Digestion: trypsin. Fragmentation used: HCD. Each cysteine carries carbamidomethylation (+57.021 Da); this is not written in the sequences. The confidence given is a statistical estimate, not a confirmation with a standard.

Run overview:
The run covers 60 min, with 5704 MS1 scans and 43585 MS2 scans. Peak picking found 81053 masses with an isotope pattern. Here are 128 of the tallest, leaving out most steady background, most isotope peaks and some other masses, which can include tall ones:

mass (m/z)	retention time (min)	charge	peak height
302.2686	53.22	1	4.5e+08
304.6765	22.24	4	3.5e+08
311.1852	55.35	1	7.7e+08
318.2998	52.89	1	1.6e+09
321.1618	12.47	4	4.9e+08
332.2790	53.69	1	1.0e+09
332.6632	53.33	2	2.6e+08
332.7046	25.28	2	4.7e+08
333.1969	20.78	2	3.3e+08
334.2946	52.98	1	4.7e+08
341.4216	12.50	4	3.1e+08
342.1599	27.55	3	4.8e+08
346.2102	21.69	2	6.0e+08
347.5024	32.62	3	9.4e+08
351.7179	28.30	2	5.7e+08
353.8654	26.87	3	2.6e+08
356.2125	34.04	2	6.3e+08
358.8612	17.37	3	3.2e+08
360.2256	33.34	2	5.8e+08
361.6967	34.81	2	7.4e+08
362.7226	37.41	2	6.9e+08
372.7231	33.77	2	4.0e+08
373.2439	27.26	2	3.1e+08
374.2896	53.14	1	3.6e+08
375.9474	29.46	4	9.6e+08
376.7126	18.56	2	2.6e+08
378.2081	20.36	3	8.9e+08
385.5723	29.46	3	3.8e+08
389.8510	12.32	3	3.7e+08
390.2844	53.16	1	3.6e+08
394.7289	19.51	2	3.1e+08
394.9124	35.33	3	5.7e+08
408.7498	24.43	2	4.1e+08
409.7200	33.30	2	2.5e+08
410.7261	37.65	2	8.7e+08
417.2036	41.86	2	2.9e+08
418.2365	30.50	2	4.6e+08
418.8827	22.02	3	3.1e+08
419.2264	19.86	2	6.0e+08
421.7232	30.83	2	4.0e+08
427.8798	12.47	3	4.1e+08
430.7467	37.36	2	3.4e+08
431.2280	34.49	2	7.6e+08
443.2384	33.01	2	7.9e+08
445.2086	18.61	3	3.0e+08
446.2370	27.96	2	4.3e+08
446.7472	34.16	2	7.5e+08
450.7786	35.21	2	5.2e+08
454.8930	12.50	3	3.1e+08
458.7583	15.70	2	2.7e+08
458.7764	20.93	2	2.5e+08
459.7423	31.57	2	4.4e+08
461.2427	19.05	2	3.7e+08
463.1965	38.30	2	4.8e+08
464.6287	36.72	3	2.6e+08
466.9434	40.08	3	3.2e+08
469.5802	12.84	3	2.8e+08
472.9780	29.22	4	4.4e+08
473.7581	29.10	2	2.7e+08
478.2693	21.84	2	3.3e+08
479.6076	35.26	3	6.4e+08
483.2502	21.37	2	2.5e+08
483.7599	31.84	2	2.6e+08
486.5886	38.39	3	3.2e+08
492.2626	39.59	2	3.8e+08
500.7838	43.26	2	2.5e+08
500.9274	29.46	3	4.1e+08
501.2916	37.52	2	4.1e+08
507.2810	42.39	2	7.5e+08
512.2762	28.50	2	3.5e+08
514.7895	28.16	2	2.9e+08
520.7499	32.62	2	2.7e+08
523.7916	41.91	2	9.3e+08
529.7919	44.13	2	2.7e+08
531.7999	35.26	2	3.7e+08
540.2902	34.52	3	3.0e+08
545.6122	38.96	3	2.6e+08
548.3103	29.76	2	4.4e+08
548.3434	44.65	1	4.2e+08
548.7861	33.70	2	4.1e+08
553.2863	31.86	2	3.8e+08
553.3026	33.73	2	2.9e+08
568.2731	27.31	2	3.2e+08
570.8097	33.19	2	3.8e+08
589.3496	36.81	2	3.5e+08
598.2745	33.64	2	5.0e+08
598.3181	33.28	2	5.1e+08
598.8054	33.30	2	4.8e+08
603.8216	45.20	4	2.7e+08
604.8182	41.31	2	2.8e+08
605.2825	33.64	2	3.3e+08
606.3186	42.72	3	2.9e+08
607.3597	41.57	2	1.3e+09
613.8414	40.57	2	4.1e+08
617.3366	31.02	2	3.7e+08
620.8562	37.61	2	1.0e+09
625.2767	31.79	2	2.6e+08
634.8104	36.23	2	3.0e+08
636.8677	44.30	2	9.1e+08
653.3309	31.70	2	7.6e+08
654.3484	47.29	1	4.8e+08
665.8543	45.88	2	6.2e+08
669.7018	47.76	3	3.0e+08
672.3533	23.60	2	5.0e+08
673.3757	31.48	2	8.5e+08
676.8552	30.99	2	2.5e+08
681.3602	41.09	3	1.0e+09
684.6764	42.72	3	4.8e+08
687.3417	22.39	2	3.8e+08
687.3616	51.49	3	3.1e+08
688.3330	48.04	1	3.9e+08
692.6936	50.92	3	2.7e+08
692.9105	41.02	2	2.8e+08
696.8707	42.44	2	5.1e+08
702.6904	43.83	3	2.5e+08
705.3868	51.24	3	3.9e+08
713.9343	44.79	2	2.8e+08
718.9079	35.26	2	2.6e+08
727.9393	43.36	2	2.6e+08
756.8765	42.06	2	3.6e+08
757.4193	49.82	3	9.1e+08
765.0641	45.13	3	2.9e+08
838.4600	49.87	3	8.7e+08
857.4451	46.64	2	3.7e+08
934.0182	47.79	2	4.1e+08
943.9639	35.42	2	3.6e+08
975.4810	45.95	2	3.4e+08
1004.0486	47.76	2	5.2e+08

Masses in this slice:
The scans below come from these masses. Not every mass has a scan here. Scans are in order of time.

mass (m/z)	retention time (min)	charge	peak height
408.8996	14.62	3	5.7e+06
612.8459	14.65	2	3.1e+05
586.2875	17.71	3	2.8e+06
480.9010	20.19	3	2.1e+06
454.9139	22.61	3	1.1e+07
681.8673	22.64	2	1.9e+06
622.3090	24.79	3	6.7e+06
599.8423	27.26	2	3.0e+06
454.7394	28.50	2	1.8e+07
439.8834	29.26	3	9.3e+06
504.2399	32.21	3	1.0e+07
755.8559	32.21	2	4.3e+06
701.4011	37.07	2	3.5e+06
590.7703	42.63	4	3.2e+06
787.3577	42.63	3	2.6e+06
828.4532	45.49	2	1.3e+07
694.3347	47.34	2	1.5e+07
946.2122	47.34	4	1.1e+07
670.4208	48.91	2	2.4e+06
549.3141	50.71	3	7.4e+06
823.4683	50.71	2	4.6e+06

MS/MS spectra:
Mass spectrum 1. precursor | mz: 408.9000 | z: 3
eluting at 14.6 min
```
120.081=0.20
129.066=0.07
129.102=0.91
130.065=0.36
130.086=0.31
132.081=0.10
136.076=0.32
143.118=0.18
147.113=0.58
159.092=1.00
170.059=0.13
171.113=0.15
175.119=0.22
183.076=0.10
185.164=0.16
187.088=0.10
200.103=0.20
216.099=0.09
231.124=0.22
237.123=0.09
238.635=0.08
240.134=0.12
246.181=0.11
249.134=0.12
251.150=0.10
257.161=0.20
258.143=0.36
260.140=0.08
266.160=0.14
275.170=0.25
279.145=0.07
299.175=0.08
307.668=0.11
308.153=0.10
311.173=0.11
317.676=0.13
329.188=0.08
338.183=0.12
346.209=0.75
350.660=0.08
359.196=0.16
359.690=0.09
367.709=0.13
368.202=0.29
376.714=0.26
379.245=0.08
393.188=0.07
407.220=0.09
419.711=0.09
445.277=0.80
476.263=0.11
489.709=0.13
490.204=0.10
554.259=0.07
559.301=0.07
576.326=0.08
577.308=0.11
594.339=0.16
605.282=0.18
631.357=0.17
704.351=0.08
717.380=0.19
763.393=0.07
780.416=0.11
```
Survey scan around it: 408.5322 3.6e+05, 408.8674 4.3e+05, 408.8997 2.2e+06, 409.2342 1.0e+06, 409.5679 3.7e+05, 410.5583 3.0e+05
Sequence: KHINTWVAQK (secure, 99%)
Annotation: 147.113 (y1), 275.170 (y2), 346.209 (y3), 445.277 (y4), 631.357 (y5), 266.160 (b2), 379.245 (b3), 594.339 (b5), 780.416 (b6), 129.102 (y1-H2O), 130.086 (y1-NH3), 257.161 (y2-H2O), 258.143 (y2-NH3), 307.668 (y5-NH3++), 249.134 (b2-NH3), 476.263 (b4-NH3), 238.635 (b4-NH3++), 576.326 (b5-H2O), 577.308 (b5-NH3), 763.393 (b6-NH3), 143.118 (internal VA-CO), 171.113 (internal VA), 200.103 (internal AQ), 216.099 (internal NT), 251.150 (internal HI), 159.092 (imm(W))

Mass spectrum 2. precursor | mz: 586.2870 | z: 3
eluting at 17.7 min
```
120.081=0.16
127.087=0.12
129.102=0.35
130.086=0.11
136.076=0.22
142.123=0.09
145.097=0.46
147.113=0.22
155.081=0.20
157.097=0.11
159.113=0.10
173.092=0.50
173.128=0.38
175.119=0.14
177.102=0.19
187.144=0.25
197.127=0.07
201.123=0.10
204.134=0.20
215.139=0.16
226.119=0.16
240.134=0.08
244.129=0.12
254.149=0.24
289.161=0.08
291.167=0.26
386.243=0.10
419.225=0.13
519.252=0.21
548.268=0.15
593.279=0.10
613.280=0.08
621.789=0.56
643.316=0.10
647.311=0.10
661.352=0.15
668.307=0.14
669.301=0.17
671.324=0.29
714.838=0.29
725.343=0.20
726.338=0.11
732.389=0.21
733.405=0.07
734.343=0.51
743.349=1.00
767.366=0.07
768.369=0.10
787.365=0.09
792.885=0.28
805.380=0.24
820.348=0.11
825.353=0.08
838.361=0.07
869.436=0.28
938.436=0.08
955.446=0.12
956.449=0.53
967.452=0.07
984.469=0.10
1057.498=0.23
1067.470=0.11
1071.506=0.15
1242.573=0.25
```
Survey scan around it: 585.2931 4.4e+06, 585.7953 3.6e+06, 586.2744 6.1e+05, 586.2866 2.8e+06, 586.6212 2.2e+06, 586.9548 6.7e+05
Sequence: ATVGSVGNSDHALEQSGK (secure, 99%)
Annotation: 147.113 (y1), 204.134 (y2), 291.167 (y3), 419.225 (y4), 548.268 (y5), 661.352 (y6), 732.389 (y7), 984.469 (y9), 1071.506 (y10), 593.279 (y11++), 1242.573 (y12), 621.789 (y12++), 671.324 (y13++), 714.838 (y14++), 743.349 (y15++), 792.885 (y16++), 173.092 (b2), 129.102 (y1-H2O), 130.086 (y1-NH3), 967.452 (y9-NH3), 613.280 (y12-NH3++), 734.343 (y15-H2O++), 155.081 (b2-H2O), 254.149 (b3-H2O), 145.097 (a2), 157.097 (internal VG), 173.128 (internal TV-CO), 201.123 (internal TV), 226.119 (internal VGS-H2O), 244.129 (internal VGS)

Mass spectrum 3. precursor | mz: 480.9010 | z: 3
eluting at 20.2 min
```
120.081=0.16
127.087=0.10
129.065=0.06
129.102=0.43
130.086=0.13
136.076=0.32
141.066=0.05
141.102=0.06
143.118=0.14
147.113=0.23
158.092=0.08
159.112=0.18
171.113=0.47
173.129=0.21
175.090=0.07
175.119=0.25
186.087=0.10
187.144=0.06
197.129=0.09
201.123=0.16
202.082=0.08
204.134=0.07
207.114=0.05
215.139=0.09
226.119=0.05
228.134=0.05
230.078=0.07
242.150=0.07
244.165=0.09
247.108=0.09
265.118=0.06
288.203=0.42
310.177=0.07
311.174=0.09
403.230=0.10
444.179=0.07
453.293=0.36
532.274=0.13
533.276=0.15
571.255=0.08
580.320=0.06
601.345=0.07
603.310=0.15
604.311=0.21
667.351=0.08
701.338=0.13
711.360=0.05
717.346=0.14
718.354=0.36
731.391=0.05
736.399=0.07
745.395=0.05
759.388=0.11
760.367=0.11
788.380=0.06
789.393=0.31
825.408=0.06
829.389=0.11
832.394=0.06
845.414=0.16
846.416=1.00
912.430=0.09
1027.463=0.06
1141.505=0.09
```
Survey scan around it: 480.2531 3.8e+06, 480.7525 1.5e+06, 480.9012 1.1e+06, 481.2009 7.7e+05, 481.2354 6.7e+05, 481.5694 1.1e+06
Sequence: LSVNDSNMNYKR (secure, 99%)
Annotation: 175.119 (y1), 580.320 (y4), 711.360 (y5), 825.408 (y6), 912.430 (y7), 1027.463 (y8), 1141.505 (y9), 571.255 (y9++), 201.123 (b2), 158.092 (y1-NH3), 173.129 (a2), 136.076 (imm(Y))

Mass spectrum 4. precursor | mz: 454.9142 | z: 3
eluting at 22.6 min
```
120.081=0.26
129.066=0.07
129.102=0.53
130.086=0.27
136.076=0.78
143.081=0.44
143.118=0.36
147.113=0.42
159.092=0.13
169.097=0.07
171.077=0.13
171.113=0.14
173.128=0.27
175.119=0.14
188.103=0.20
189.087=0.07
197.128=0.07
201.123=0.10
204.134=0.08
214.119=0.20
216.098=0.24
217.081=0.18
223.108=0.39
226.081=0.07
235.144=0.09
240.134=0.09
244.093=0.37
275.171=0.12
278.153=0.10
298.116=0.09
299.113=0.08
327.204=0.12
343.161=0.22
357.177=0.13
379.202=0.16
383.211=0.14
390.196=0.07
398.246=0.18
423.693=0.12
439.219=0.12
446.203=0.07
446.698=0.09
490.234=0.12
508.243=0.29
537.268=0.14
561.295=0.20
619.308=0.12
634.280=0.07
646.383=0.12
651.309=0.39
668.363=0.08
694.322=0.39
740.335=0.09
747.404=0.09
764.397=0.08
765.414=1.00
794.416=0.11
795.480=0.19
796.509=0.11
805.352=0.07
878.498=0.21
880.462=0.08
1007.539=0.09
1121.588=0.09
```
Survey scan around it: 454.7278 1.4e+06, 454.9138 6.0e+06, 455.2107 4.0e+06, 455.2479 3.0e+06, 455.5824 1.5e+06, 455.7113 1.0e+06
Sequence: AAVNELPTKYEK (secure, 99%)
Annotation: 147.113 (y1), 439.219 (y3), 668.363 (y5), 765.414 (y6), 383.211 (y6++), 878.498 (y7), 1007.539 (y8), 1121.588 (y9), 561.295 (y9++), 143.081 (b2), 129.102 (y1-H2O), 130.086 (y1-NH3), 747.404 (y6-H2O), 327.204 (internal PTK), 343.161 (internal VNE), 357.177 (internal NEL), 619.308 (internal PTKYE), 136.076 (imm(Y))

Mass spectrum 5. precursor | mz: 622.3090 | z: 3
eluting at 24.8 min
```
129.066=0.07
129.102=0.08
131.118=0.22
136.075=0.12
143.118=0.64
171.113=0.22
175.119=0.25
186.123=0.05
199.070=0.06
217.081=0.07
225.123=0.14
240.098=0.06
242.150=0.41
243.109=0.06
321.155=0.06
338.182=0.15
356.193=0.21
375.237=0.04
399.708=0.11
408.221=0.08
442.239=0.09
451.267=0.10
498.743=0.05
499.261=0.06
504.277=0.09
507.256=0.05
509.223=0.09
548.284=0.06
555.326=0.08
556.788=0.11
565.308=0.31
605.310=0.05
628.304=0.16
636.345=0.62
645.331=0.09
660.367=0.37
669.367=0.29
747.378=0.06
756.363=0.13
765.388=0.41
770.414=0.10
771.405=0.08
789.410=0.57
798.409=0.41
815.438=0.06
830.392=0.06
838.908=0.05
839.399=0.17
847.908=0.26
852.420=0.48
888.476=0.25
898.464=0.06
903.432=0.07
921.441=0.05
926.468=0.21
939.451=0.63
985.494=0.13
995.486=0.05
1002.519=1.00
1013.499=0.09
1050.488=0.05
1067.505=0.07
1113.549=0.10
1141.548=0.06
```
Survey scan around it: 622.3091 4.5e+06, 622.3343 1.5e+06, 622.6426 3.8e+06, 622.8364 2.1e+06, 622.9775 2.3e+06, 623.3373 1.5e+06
Sequence: AVDRLNEQSSEANLYR (secure, 99%)
Annotation: 175.119 (y1), 338.182 (y2), 451.267 (y3), 565.308 (y4), 636.345 (y5), 765.388 (y6), 852.420 (y7), 939.451 (y8), 1067.505 (y9), 847.908 (y14++), 171.113 (b2), 442.239 (b4), 555.326 (b5), 669.367 (b6), 798.409 (b7), 399.708 (b7++), 926.468 (b8), 1013.499 (b9), 507.256 (b9++), 321.155 (y2-NH3), 548.284 (y4-NH3), 747.378 (y6-H2O), 921.441 (y8-H2O), 1050.488 (y9-NH3), 838.908 (y14-H2O++), 839.399 (y14-NH3++), 995.486 (b9-H2O), 498.743 (b9-NH3++), 143.118 (a2), 770.414 (a7), 199.070 (internal SE-H2O), 217.081 (internal SE), 499.261 (internal DRLN), 136.075 (imm(Y))

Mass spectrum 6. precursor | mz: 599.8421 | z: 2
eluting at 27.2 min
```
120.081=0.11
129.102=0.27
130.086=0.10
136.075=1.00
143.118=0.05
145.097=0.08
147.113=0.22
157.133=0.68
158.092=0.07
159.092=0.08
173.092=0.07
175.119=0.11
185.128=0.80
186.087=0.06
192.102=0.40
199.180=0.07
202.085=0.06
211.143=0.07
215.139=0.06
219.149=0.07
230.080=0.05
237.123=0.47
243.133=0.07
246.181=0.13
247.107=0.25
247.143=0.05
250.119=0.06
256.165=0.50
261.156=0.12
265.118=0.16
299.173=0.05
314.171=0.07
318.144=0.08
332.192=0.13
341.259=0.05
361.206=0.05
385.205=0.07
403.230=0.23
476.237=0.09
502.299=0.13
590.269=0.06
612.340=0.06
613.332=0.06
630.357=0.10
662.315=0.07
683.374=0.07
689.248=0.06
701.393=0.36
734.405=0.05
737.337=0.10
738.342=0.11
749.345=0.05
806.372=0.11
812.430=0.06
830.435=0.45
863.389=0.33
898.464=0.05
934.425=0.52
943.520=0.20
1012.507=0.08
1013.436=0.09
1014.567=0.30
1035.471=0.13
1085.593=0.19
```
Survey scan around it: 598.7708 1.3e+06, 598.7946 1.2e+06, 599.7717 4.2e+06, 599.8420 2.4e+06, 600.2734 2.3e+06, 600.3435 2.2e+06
Sequence: IAALEAQVAANK (secure, 99%)
Annotation: 147.113 (y1), 261.156 (y2), 332.192 (y3), 403.230 (y4), 502.299 (y5), 630.357 (y6), 701.393 (y7), 830.435 (y8), 943.520 (y9), 1085.593 (y11), 185.128 (b2), 256.165 (b3), 129.102 (y1-H2O), 130.086 (y1-NH3), 613.332 (y6-NH3), 812.430 (y8-H2O), 157.133 (a2), 158.092 (internal AN-CO), 186.087 (internal AN), 215.139 (internal LE-CO), 243.133 (internal LE), 299.173 (internal AQV), 314.171 (internal ALE), 385.205 (internal AALE)

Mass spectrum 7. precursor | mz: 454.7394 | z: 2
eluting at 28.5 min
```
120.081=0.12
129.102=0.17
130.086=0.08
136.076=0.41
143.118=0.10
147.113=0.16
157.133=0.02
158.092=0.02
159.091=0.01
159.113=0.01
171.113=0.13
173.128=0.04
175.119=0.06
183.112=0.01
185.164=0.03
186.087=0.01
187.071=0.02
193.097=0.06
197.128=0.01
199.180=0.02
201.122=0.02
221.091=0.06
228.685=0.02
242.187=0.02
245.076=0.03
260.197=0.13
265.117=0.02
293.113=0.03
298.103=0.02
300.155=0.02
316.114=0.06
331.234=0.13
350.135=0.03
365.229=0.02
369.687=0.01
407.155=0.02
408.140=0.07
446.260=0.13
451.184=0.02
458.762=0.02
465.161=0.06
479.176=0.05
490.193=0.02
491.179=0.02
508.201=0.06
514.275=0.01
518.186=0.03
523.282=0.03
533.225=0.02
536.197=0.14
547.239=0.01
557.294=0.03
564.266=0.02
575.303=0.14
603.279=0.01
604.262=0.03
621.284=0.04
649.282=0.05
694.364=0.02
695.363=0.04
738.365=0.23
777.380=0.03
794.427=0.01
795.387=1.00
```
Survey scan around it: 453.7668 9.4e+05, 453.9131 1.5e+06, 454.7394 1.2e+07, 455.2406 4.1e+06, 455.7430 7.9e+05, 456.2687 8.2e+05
Sequence: IGYEDALK (secure, 98%)
Annotation: 147.113 (y1), 260.197 (y2), 331.234 (y3), 446.260 (y4), 575.303 (y5), 738.365 (y6), 369.687 (y6++), 795.387 (y7), 171.113 (b2), 649.282 (b6), 129.102 (y1-H2O), 130.086 (y1-NH3), 242.187 (y2-H2O), 557.294 (y5-H2O), 777.380 (y7-H2O), 143.118 (a2), 621.284 (a6), 187.071 (internal DA), 193.097 (internal GY-CO), 221.091 (internal GY), 245.076 (internal ED), 265.117 (internal YE-CO), 293.113 (internal YE), 298.103 (internal EDA-H2O), 300.155 (internal DAL), 316.114 (internal EDA), 350.135 (internal GYE), 408.140 (internal YED), 465.161 (internal GYED), 479.176 (internal YEDA), 136.076 (imm(Y))

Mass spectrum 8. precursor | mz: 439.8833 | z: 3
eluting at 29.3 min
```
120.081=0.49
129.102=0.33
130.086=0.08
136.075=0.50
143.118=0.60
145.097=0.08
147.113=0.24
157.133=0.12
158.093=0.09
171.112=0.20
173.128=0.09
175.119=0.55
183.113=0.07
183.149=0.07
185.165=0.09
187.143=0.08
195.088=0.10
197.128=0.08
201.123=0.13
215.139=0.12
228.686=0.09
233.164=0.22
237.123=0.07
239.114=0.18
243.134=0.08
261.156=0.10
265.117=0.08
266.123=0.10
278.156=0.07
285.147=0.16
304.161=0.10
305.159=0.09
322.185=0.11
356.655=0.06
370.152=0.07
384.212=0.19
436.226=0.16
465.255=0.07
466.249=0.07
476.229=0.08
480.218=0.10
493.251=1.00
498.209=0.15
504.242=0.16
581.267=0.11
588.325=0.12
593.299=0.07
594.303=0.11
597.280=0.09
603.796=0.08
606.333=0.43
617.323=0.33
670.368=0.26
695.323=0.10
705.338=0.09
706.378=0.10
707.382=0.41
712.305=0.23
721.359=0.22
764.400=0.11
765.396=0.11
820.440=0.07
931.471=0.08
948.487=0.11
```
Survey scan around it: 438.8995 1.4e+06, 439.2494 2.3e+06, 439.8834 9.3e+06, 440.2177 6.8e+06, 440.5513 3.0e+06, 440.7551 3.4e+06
Sequence: MTHQVDLGNFR (secure, 99%)
Annotation: 175.119 (y1), 322.185 (y2), 436.226 (y3), 493.251 (y4), 606.333 (y5), 721.359 (y6), 820.440 (y7), 948.487 (y8), 370.152 (b3), 498.209 (b4), 597.280 (b5), 712.305 (b6), 356.655 (b6++), 158.093 (y1-NH3), 305.159 (y2-NH3), 476.229 (y4-NH3), 931.471 (y8-NH3), 480.218 (internal HQVD), 120.081 (imm(F))

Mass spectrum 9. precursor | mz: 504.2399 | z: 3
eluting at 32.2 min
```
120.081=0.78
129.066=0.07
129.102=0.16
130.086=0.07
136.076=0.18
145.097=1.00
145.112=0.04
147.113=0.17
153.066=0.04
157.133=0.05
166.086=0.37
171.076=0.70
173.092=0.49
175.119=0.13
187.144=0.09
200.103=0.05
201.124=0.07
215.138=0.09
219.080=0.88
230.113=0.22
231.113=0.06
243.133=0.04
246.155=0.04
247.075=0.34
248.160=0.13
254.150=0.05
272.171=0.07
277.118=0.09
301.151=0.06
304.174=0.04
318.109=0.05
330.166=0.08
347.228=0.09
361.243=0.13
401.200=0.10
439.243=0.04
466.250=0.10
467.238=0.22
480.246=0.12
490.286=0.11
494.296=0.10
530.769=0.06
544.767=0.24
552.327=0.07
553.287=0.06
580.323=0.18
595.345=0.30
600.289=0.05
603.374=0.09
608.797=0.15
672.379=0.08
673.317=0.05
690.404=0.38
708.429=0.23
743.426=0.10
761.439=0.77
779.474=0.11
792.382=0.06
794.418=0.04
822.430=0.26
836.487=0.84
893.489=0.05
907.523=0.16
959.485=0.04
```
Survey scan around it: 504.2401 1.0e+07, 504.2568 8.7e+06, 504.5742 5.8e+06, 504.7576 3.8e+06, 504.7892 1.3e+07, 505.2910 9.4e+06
Sequence: RFYLAGNHEQEF (secure, 99%)
Annotation: 166.086 (y1), 304.174 (b2), 467.238 (b3), 580.323 (b4), 822.430 (b7), 959.485 (b8), 480.246 (b8++), 544.767 (b9++), 608.797 (b10++), 673.317 (b11++), 277.118 (y2-H2O), 439.243 (a3), 552.327 (a4), 120.081 (imm(F)), 136.076 (imm(Y))

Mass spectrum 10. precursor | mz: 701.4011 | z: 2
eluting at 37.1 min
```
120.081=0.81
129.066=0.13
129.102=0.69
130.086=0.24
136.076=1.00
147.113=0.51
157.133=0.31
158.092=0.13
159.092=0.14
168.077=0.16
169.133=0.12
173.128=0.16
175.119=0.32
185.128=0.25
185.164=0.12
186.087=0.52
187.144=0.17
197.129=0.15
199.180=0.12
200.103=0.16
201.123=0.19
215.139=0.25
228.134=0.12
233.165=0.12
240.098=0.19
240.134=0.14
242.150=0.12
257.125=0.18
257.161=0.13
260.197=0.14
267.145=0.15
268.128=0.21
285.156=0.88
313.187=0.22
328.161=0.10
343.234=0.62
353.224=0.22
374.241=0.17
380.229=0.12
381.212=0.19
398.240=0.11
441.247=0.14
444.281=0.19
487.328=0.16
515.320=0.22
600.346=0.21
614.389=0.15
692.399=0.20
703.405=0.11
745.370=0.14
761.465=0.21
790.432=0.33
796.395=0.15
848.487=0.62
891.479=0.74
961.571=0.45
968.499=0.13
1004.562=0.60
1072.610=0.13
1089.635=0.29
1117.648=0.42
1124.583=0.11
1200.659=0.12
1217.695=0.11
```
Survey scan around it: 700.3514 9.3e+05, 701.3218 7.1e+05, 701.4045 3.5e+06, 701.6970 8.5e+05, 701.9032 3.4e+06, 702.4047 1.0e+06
Sequence: QGVILTSTDLNIK (secure, 99%)
Annotation: 147.113 (y1), 260.197 (y2), 374.241 (y3), 487.328 (y4), 703.405 (y6), 790.432 (y7), 891.479 (y8), 1004.562 (y9), 1117.648 (y10), 186.087 (b2), 285.156 (b3), 398.240 (b4), 129.102 (y1-H2O), 130.086 (y1-NH3), 600.346 (y11-NH3++), 168.077 (b2-H2O), 267.145 (b3-H2O), 268.128 (b3-NH3), 380.229 (b4-H2O), 381.212 (b4-NH3), 158.092 (a2), 257.161 (a3), 692.399 (prec-H2O++)
Probably co-isolated: LAQQLSFVATPVK (2+, m/z 701.41): 185.128 (b2), 313.187 (b3), 343.234 (y3), 441.247 (b4), 444.281 (y4), 515.320 (y5), 614.389 (y6), 848.487 (y8), 961.571 (y9), 1089.635 (y10), 1217.695 (y11)

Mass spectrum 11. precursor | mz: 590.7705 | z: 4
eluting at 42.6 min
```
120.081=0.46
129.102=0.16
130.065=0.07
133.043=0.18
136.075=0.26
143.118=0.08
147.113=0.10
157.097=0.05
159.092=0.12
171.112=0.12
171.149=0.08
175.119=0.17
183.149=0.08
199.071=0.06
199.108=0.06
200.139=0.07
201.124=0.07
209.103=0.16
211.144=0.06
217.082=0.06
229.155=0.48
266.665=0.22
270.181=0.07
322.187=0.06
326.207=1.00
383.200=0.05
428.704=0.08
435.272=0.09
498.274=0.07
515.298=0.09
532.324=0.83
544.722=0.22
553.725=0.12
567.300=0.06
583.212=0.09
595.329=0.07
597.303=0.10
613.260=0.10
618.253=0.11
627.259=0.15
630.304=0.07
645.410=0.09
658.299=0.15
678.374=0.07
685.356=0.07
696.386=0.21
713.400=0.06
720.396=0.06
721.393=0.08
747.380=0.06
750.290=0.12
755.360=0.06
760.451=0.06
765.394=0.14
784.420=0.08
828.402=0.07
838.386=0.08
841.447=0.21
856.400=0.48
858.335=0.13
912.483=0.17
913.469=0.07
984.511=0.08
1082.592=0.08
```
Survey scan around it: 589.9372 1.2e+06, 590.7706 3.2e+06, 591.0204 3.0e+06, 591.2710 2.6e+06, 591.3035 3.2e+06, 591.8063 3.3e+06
Sequence: HADGSDIHDGTFMDTDIPLFR (secure, 99%)
Annotation: 175.119 (y1), 322.187 (y2), 435.272 (y3), 532.324 (y4), 266.665 (y4++), 645.410 (y5), 209.103 (b2), 583.212 (b6), 553.725 (b11++), 627.259 (b12++), 750.290 (b14++), 858.335 (b16++), 515.298 (y4-NH3), 755.360 (y13-H2O++), 544.722 (b11-H2O++), 618.253 (b12-H2O++), 120.081 (imm(F))

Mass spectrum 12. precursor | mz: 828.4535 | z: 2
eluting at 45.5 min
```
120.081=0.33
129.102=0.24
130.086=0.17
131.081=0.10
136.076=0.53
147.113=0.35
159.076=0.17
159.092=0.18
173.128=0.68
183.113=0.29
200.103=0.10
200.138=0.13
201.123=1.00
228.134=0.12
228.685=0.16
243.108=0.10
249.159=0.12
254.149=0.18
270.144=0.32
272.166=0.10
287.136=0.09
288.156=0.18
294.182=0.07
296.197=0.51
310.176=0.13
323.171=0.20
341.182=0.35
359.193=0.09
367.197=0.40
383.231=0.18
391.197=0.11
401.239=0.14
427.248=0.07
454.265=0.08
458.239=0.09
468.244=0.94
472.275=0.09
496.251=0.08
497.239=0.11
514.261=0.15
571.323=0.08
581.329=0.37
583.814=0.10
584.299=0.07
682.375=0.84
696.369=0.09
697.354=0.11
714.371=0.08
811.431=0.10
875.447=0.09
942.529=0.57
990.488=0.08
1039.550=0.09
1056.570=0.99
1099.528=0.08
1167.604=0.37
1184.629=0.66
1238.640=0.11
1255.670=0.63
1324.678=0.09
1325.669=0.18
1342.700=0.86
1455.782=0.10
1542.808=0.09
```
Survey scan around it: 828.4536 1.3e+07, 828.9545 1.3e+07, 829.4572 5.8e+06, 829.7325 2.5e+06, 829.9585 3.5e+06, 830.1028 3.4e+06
Sequence: LSLSAQNLFTITGYK (secure, 99%)
Annotation: 147.113 (y1), 310.176 (y2), 367.197 (y3), 468.244 (y4), 581.329 (y5), 682.375 (y6), 942.529 (y8), 1056.570 (y9), 1184.629 (y10), 1255.670 (y11), 1342.700 (y12), 1455.782 (y13), 1542.808 (y14), 201.123 (b2), 401.239 (b4), 472.275 (b5), 714.371 (b7), 129.102 (y1-H2O), 130.086 (y1-NH3), 811.431 (y7-H2O), 1039.550 (y9-NH3), 1167.604 (y10-NH3), 583.814 (y10-H2O++), 584.299 (y10-NH3++), 1238.640 (y11-NH3), 1324.678 (y12-H2O), 1325.669 (y12-NH3), 183.113 (b2-H2O), 296.197 (b3-H2O), 383.231 (b4-H2O), 454.265 (b5-H2O), 696.369 (b7-H2O), 697.354 (b7-NH3), 173.128 (a2), 131.081 (internal SA-CO), 159.076 (internal SA), 200.103 (internal AQ), 200.138 (internal NL-CO), 228.134 (internal NL), 243.108 (internal QN), 270.144 (internal SLS-H2O), 287.136 (internal SAQ), 288.156 (internal SLS), 359.193 (internal SLSA), 120.081 (imm(F)), 136.076 (imm(Y))

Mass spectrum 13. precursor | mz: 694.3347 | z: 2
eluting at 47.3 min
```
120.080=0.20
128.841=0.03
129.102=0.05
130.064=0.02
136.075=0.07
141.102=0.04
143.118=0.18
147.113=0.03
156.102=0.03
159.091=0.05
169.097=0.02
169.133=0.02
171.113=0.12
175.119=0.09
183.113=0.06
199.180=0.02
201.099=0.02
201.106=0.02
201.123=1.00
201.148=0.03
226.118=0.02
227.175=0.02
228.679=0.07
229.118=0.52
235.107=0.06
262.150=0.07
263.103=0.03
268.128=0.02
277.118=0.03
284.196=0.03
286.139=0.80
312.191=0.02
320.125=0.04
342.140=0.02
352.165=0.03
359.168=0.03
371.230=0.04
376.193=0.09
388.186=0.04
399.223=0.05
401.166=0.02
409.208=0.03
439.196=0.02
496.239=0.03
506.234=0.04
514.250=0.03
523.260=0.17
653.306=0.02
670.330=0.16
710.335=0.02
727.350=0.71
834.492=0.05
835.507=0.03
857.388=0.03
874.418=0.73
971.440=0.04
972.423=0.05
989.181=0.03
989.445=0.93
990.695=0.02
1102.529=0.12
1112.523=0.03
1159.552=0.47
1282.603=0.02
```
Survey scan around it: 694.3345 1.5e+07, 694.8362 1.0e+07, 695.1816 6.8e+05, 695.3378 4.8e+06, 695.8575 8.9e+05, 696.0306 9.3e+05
Sequence: DLGLDFGFFNSR (secure, 99%)
Annotation: 175.119 (y1), 262.150 (y2), 376.193 (y3), 523.260 (y4), 670.330 (y5), 727.350 (y6), 874.418 (y7), 989.445 (y8), 1102.529 (y9), 1159.552 (y10), 229.118 (b2), 286.139 (b3), 399.223 (b4), 514.250 (b5), 359.168 (y3-NH3), 506.234 (y4-NH3), 653.306 (y5-NH3), 857.388 (y7-NH3), 971.440 (y8-H2O), 972.423 (y8-NH3), 268.128 (b3-H2O), 496.239 (b5-H2O), 201.123 (a2), 371.230 (a4), 143.118 (internal LG-CO), 171.113 (internal LG), 235.107 (internal DF-CO), 263.103 (internal DF), 284.196 (internal LGL), 320.125 (internal DFG), 352.165 (internal FGF), 120.080 (imm(F))

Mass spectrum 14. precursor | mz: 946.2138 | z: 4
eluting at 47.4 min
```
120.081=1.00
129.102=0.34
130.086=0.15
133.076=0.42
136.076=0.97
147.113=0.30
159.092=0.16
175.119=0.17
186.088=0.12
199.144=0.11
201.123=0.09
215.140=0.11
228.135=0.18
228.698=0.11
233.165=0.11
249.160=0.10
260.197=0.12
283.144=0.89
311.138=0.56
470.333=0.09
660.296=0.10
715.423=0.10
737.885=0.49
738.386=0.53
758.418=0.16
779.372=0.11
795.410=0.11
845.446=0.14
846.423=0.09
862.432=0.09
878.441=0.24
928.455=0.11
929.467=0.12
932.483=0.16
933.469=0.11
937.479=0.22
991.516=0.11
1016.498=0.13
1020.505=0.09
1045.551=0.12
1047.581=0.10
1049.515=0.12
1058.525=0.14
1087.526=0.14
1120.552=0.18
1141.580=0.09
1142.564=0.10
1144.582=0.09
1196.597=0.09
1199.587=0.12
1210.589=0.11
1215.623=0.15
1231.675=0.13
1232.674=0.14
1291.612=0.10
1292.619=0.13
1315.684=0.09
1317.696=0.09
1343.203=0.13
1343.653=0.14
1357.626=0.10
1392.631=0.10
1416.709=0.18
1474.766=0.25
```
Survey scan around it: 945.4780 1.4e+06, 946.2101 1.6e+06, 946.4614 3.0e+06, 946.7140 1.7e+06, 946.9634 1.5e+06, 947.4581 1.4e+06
Sequence: FYINANNLFTWDHLDDLVDPESNGSNRYPLLK as its M+1 isotope (probable, 85%)
Annotation: 147.113 (y1), 260.197 (y2), 470.333 (y4), 1047.581 (y9), 1474.766 (y13), 737.885 (y13++), 795.410 (y14++), 1016.498 (y18++), 1141.580 (y20++), 311.138 (b2), 129.102 (y1-H2O), 130.086 (y1-NH3), 1087.526 (b18-H2O++), 283.144 (a2), 186.088 (internal NA), 228.135 (internal IN), 120.081 (imm(F)), 136.076 (imm(Y)), 159.092 (imm(W)), 738.386 (y13++ 13C)

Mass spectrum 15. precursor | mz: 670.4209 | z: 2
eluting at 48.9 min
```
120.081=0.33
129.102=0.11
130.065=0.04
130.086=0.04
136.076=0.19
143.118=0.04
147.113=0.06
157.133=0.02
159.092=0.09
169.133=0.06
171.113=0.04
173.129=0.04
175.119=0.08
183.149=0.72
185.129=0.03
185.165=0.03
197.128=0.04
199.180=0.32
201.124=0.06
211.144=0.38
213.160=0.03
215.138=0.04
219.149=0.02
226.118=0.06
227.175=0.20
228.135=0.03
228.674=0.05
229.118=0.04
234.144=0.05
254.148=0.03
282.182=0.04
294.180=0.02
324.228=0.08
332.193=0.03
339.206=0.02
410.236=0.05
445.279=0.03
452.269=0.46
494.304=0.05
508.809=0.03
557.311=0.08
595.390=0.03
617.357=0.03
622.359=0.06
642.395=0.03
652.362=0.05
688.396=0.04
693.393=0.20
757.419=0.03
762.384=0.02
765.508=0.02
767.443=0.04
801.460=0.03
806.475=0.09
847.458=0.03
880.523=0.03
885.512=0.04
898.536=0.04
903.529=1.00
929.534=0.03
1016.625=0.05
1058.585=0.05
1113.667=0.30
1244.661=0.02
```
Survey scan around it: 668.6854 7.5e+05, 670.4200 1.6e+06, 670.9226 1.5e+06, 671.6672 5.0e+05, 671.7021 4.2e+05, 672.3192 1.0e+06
Sequence: ILPLPLAQFLSK (secure, 99%)
Annotation: 147.113 (y1), 234.144 (y2), 622.359 (y5), 693.393 (y6), 806.475 (y7), 903.529 (y8), 452.269 (y8++), 508.809 (y9++), 1113.667 (y10), 227.175 (b2), 324.228 (b3), 129.102 (y1-H2O), 130.086 (y1-NH3), 885.512 (y8-H2O), 199.180 (a2), 157.133 (internal LA-CO), 173.129 (internal LS-CO), 183.149 (internal LP-CO), 185.129 (internal LA), 201.124 (internal LS), 211.144 (internal LP), 282.182 (internal PLA), 557.311 (internal PLAQF), 120.081 (imm(F))

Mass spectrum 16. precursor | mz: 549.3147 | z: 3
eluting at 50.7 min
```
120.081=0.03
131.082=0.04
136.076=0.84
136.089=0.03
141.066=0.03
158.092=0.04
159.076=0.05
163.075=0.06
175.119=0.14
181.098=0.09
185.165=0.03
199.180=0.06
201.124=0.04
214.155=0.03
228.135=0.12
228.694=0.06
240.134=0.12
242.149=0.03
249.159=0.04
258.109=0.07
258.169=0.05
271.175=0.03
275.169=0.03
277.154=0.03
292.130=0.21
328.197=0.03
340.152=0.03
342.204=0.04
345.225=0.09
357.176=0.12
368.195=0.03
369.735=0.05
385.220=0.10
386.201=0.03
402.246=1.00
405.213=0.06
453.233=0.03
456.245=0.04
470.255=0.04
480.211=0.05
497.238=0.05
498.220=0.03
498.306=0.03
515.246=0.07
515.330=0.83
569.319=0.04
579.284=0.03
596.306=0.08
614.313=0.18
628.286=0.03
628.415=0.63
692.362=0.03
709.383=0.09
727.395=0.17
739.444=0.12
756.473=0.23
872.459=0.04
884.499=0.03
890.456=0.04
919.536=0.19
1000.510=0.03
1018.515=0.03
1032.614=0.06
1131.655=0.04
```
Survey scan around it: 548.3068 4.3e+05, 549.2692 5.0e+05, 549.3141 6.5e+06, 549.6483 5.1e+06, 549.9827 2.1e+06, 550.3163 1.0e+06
Sequence: GTVQEVIYQLIGGLR (secure, 99%)
Annotation: 175.119 (y1), 345.225 (y3), 402.246 (y4), 515.330 (y5), 258.169 (y5++), 628.415 (y6), 756.473 (y7), 919.536 (y8), 1032.614 (y9), 159.076 (b2), 386.201 (b4), 515.246 (b5), 614.313 (b6), 727.395 (b7), 890.456 (b8), 1018.515 (b9), 158.092 (y1-NH3), 271.175 (y2-NH3), 328.197 (y3-NH3), 385.220 (y4-NH3), 498.306 (y5-NH3), 739.444 (y7-NH3), 141.066 (b2-H2O), 240.134 (b3-H2O), 368.195 (b4-H2O), 497.238 (b5-H2O), 498.220 (b5-NH3), 596.306 (b6-H2O), 709.383 (b7-H2O), 872.459 (b8-H2O), 1000.510 (b9-H2O), 131.082 (a2), 201.124 (internal TV), 214.155 (internal QL-CO), 228.135 (internal VQ), 242.149 (internal QL), 249.159 (internal IY-CO), 258.109 (internal QE), 277.154 (internal IY), 292.130 (internal YQ), 342.204 (internal EVI), 357.176 (internal VQE), 405.213 (internal IYQ), 456.245 (internal VQEV), 136.076 (imm(Y))

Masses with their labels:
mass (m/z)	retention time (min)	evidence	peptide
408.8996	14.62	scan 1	KHINTWVAQK
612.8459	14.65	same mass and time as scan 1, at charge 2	KHINTWVAQK
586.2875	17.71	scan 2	ATVGSVGNSDHALEQSGK
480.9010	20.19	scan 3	LSVNDSNMNYKR
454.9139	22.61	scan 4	AAVNELPTKYEK
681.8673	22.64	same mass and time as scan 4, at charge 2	AAVNELPTKYEK
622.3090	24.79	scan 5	AVDRLNEQSSEANLYR
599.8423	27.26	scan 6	IAALEAQVAANK
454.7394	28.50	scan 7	IGYEDALK
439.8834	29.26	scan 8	MTHQVDLGNFR
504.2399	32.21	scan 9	RFYLAGNHEQEF
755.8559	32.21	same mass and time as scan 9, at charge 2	RFYLAGNHEQEF
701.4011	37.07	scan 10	QGVILTSTDLNIK
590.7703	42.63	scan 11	HADGSDIHDGTFMDTDIPLFR
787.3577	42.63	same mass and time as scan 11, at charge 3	HADGSDIHDGTFMDTDIPLFR
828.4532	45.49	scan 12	LSLSAQNLFTITGYK
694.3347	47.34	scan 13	DLGLDFGFFNSR
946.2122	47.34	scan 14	FYINANNLFTWDHLDDLVDPESNGSNRYPLLK as its M+1 isotope
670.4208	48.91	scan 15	ILPLPLAQFLSK
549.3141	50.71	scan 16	GTVQEVIYQLIGGLR
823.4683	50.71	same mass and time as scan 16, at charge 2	GTVQEVIYQLIGGLR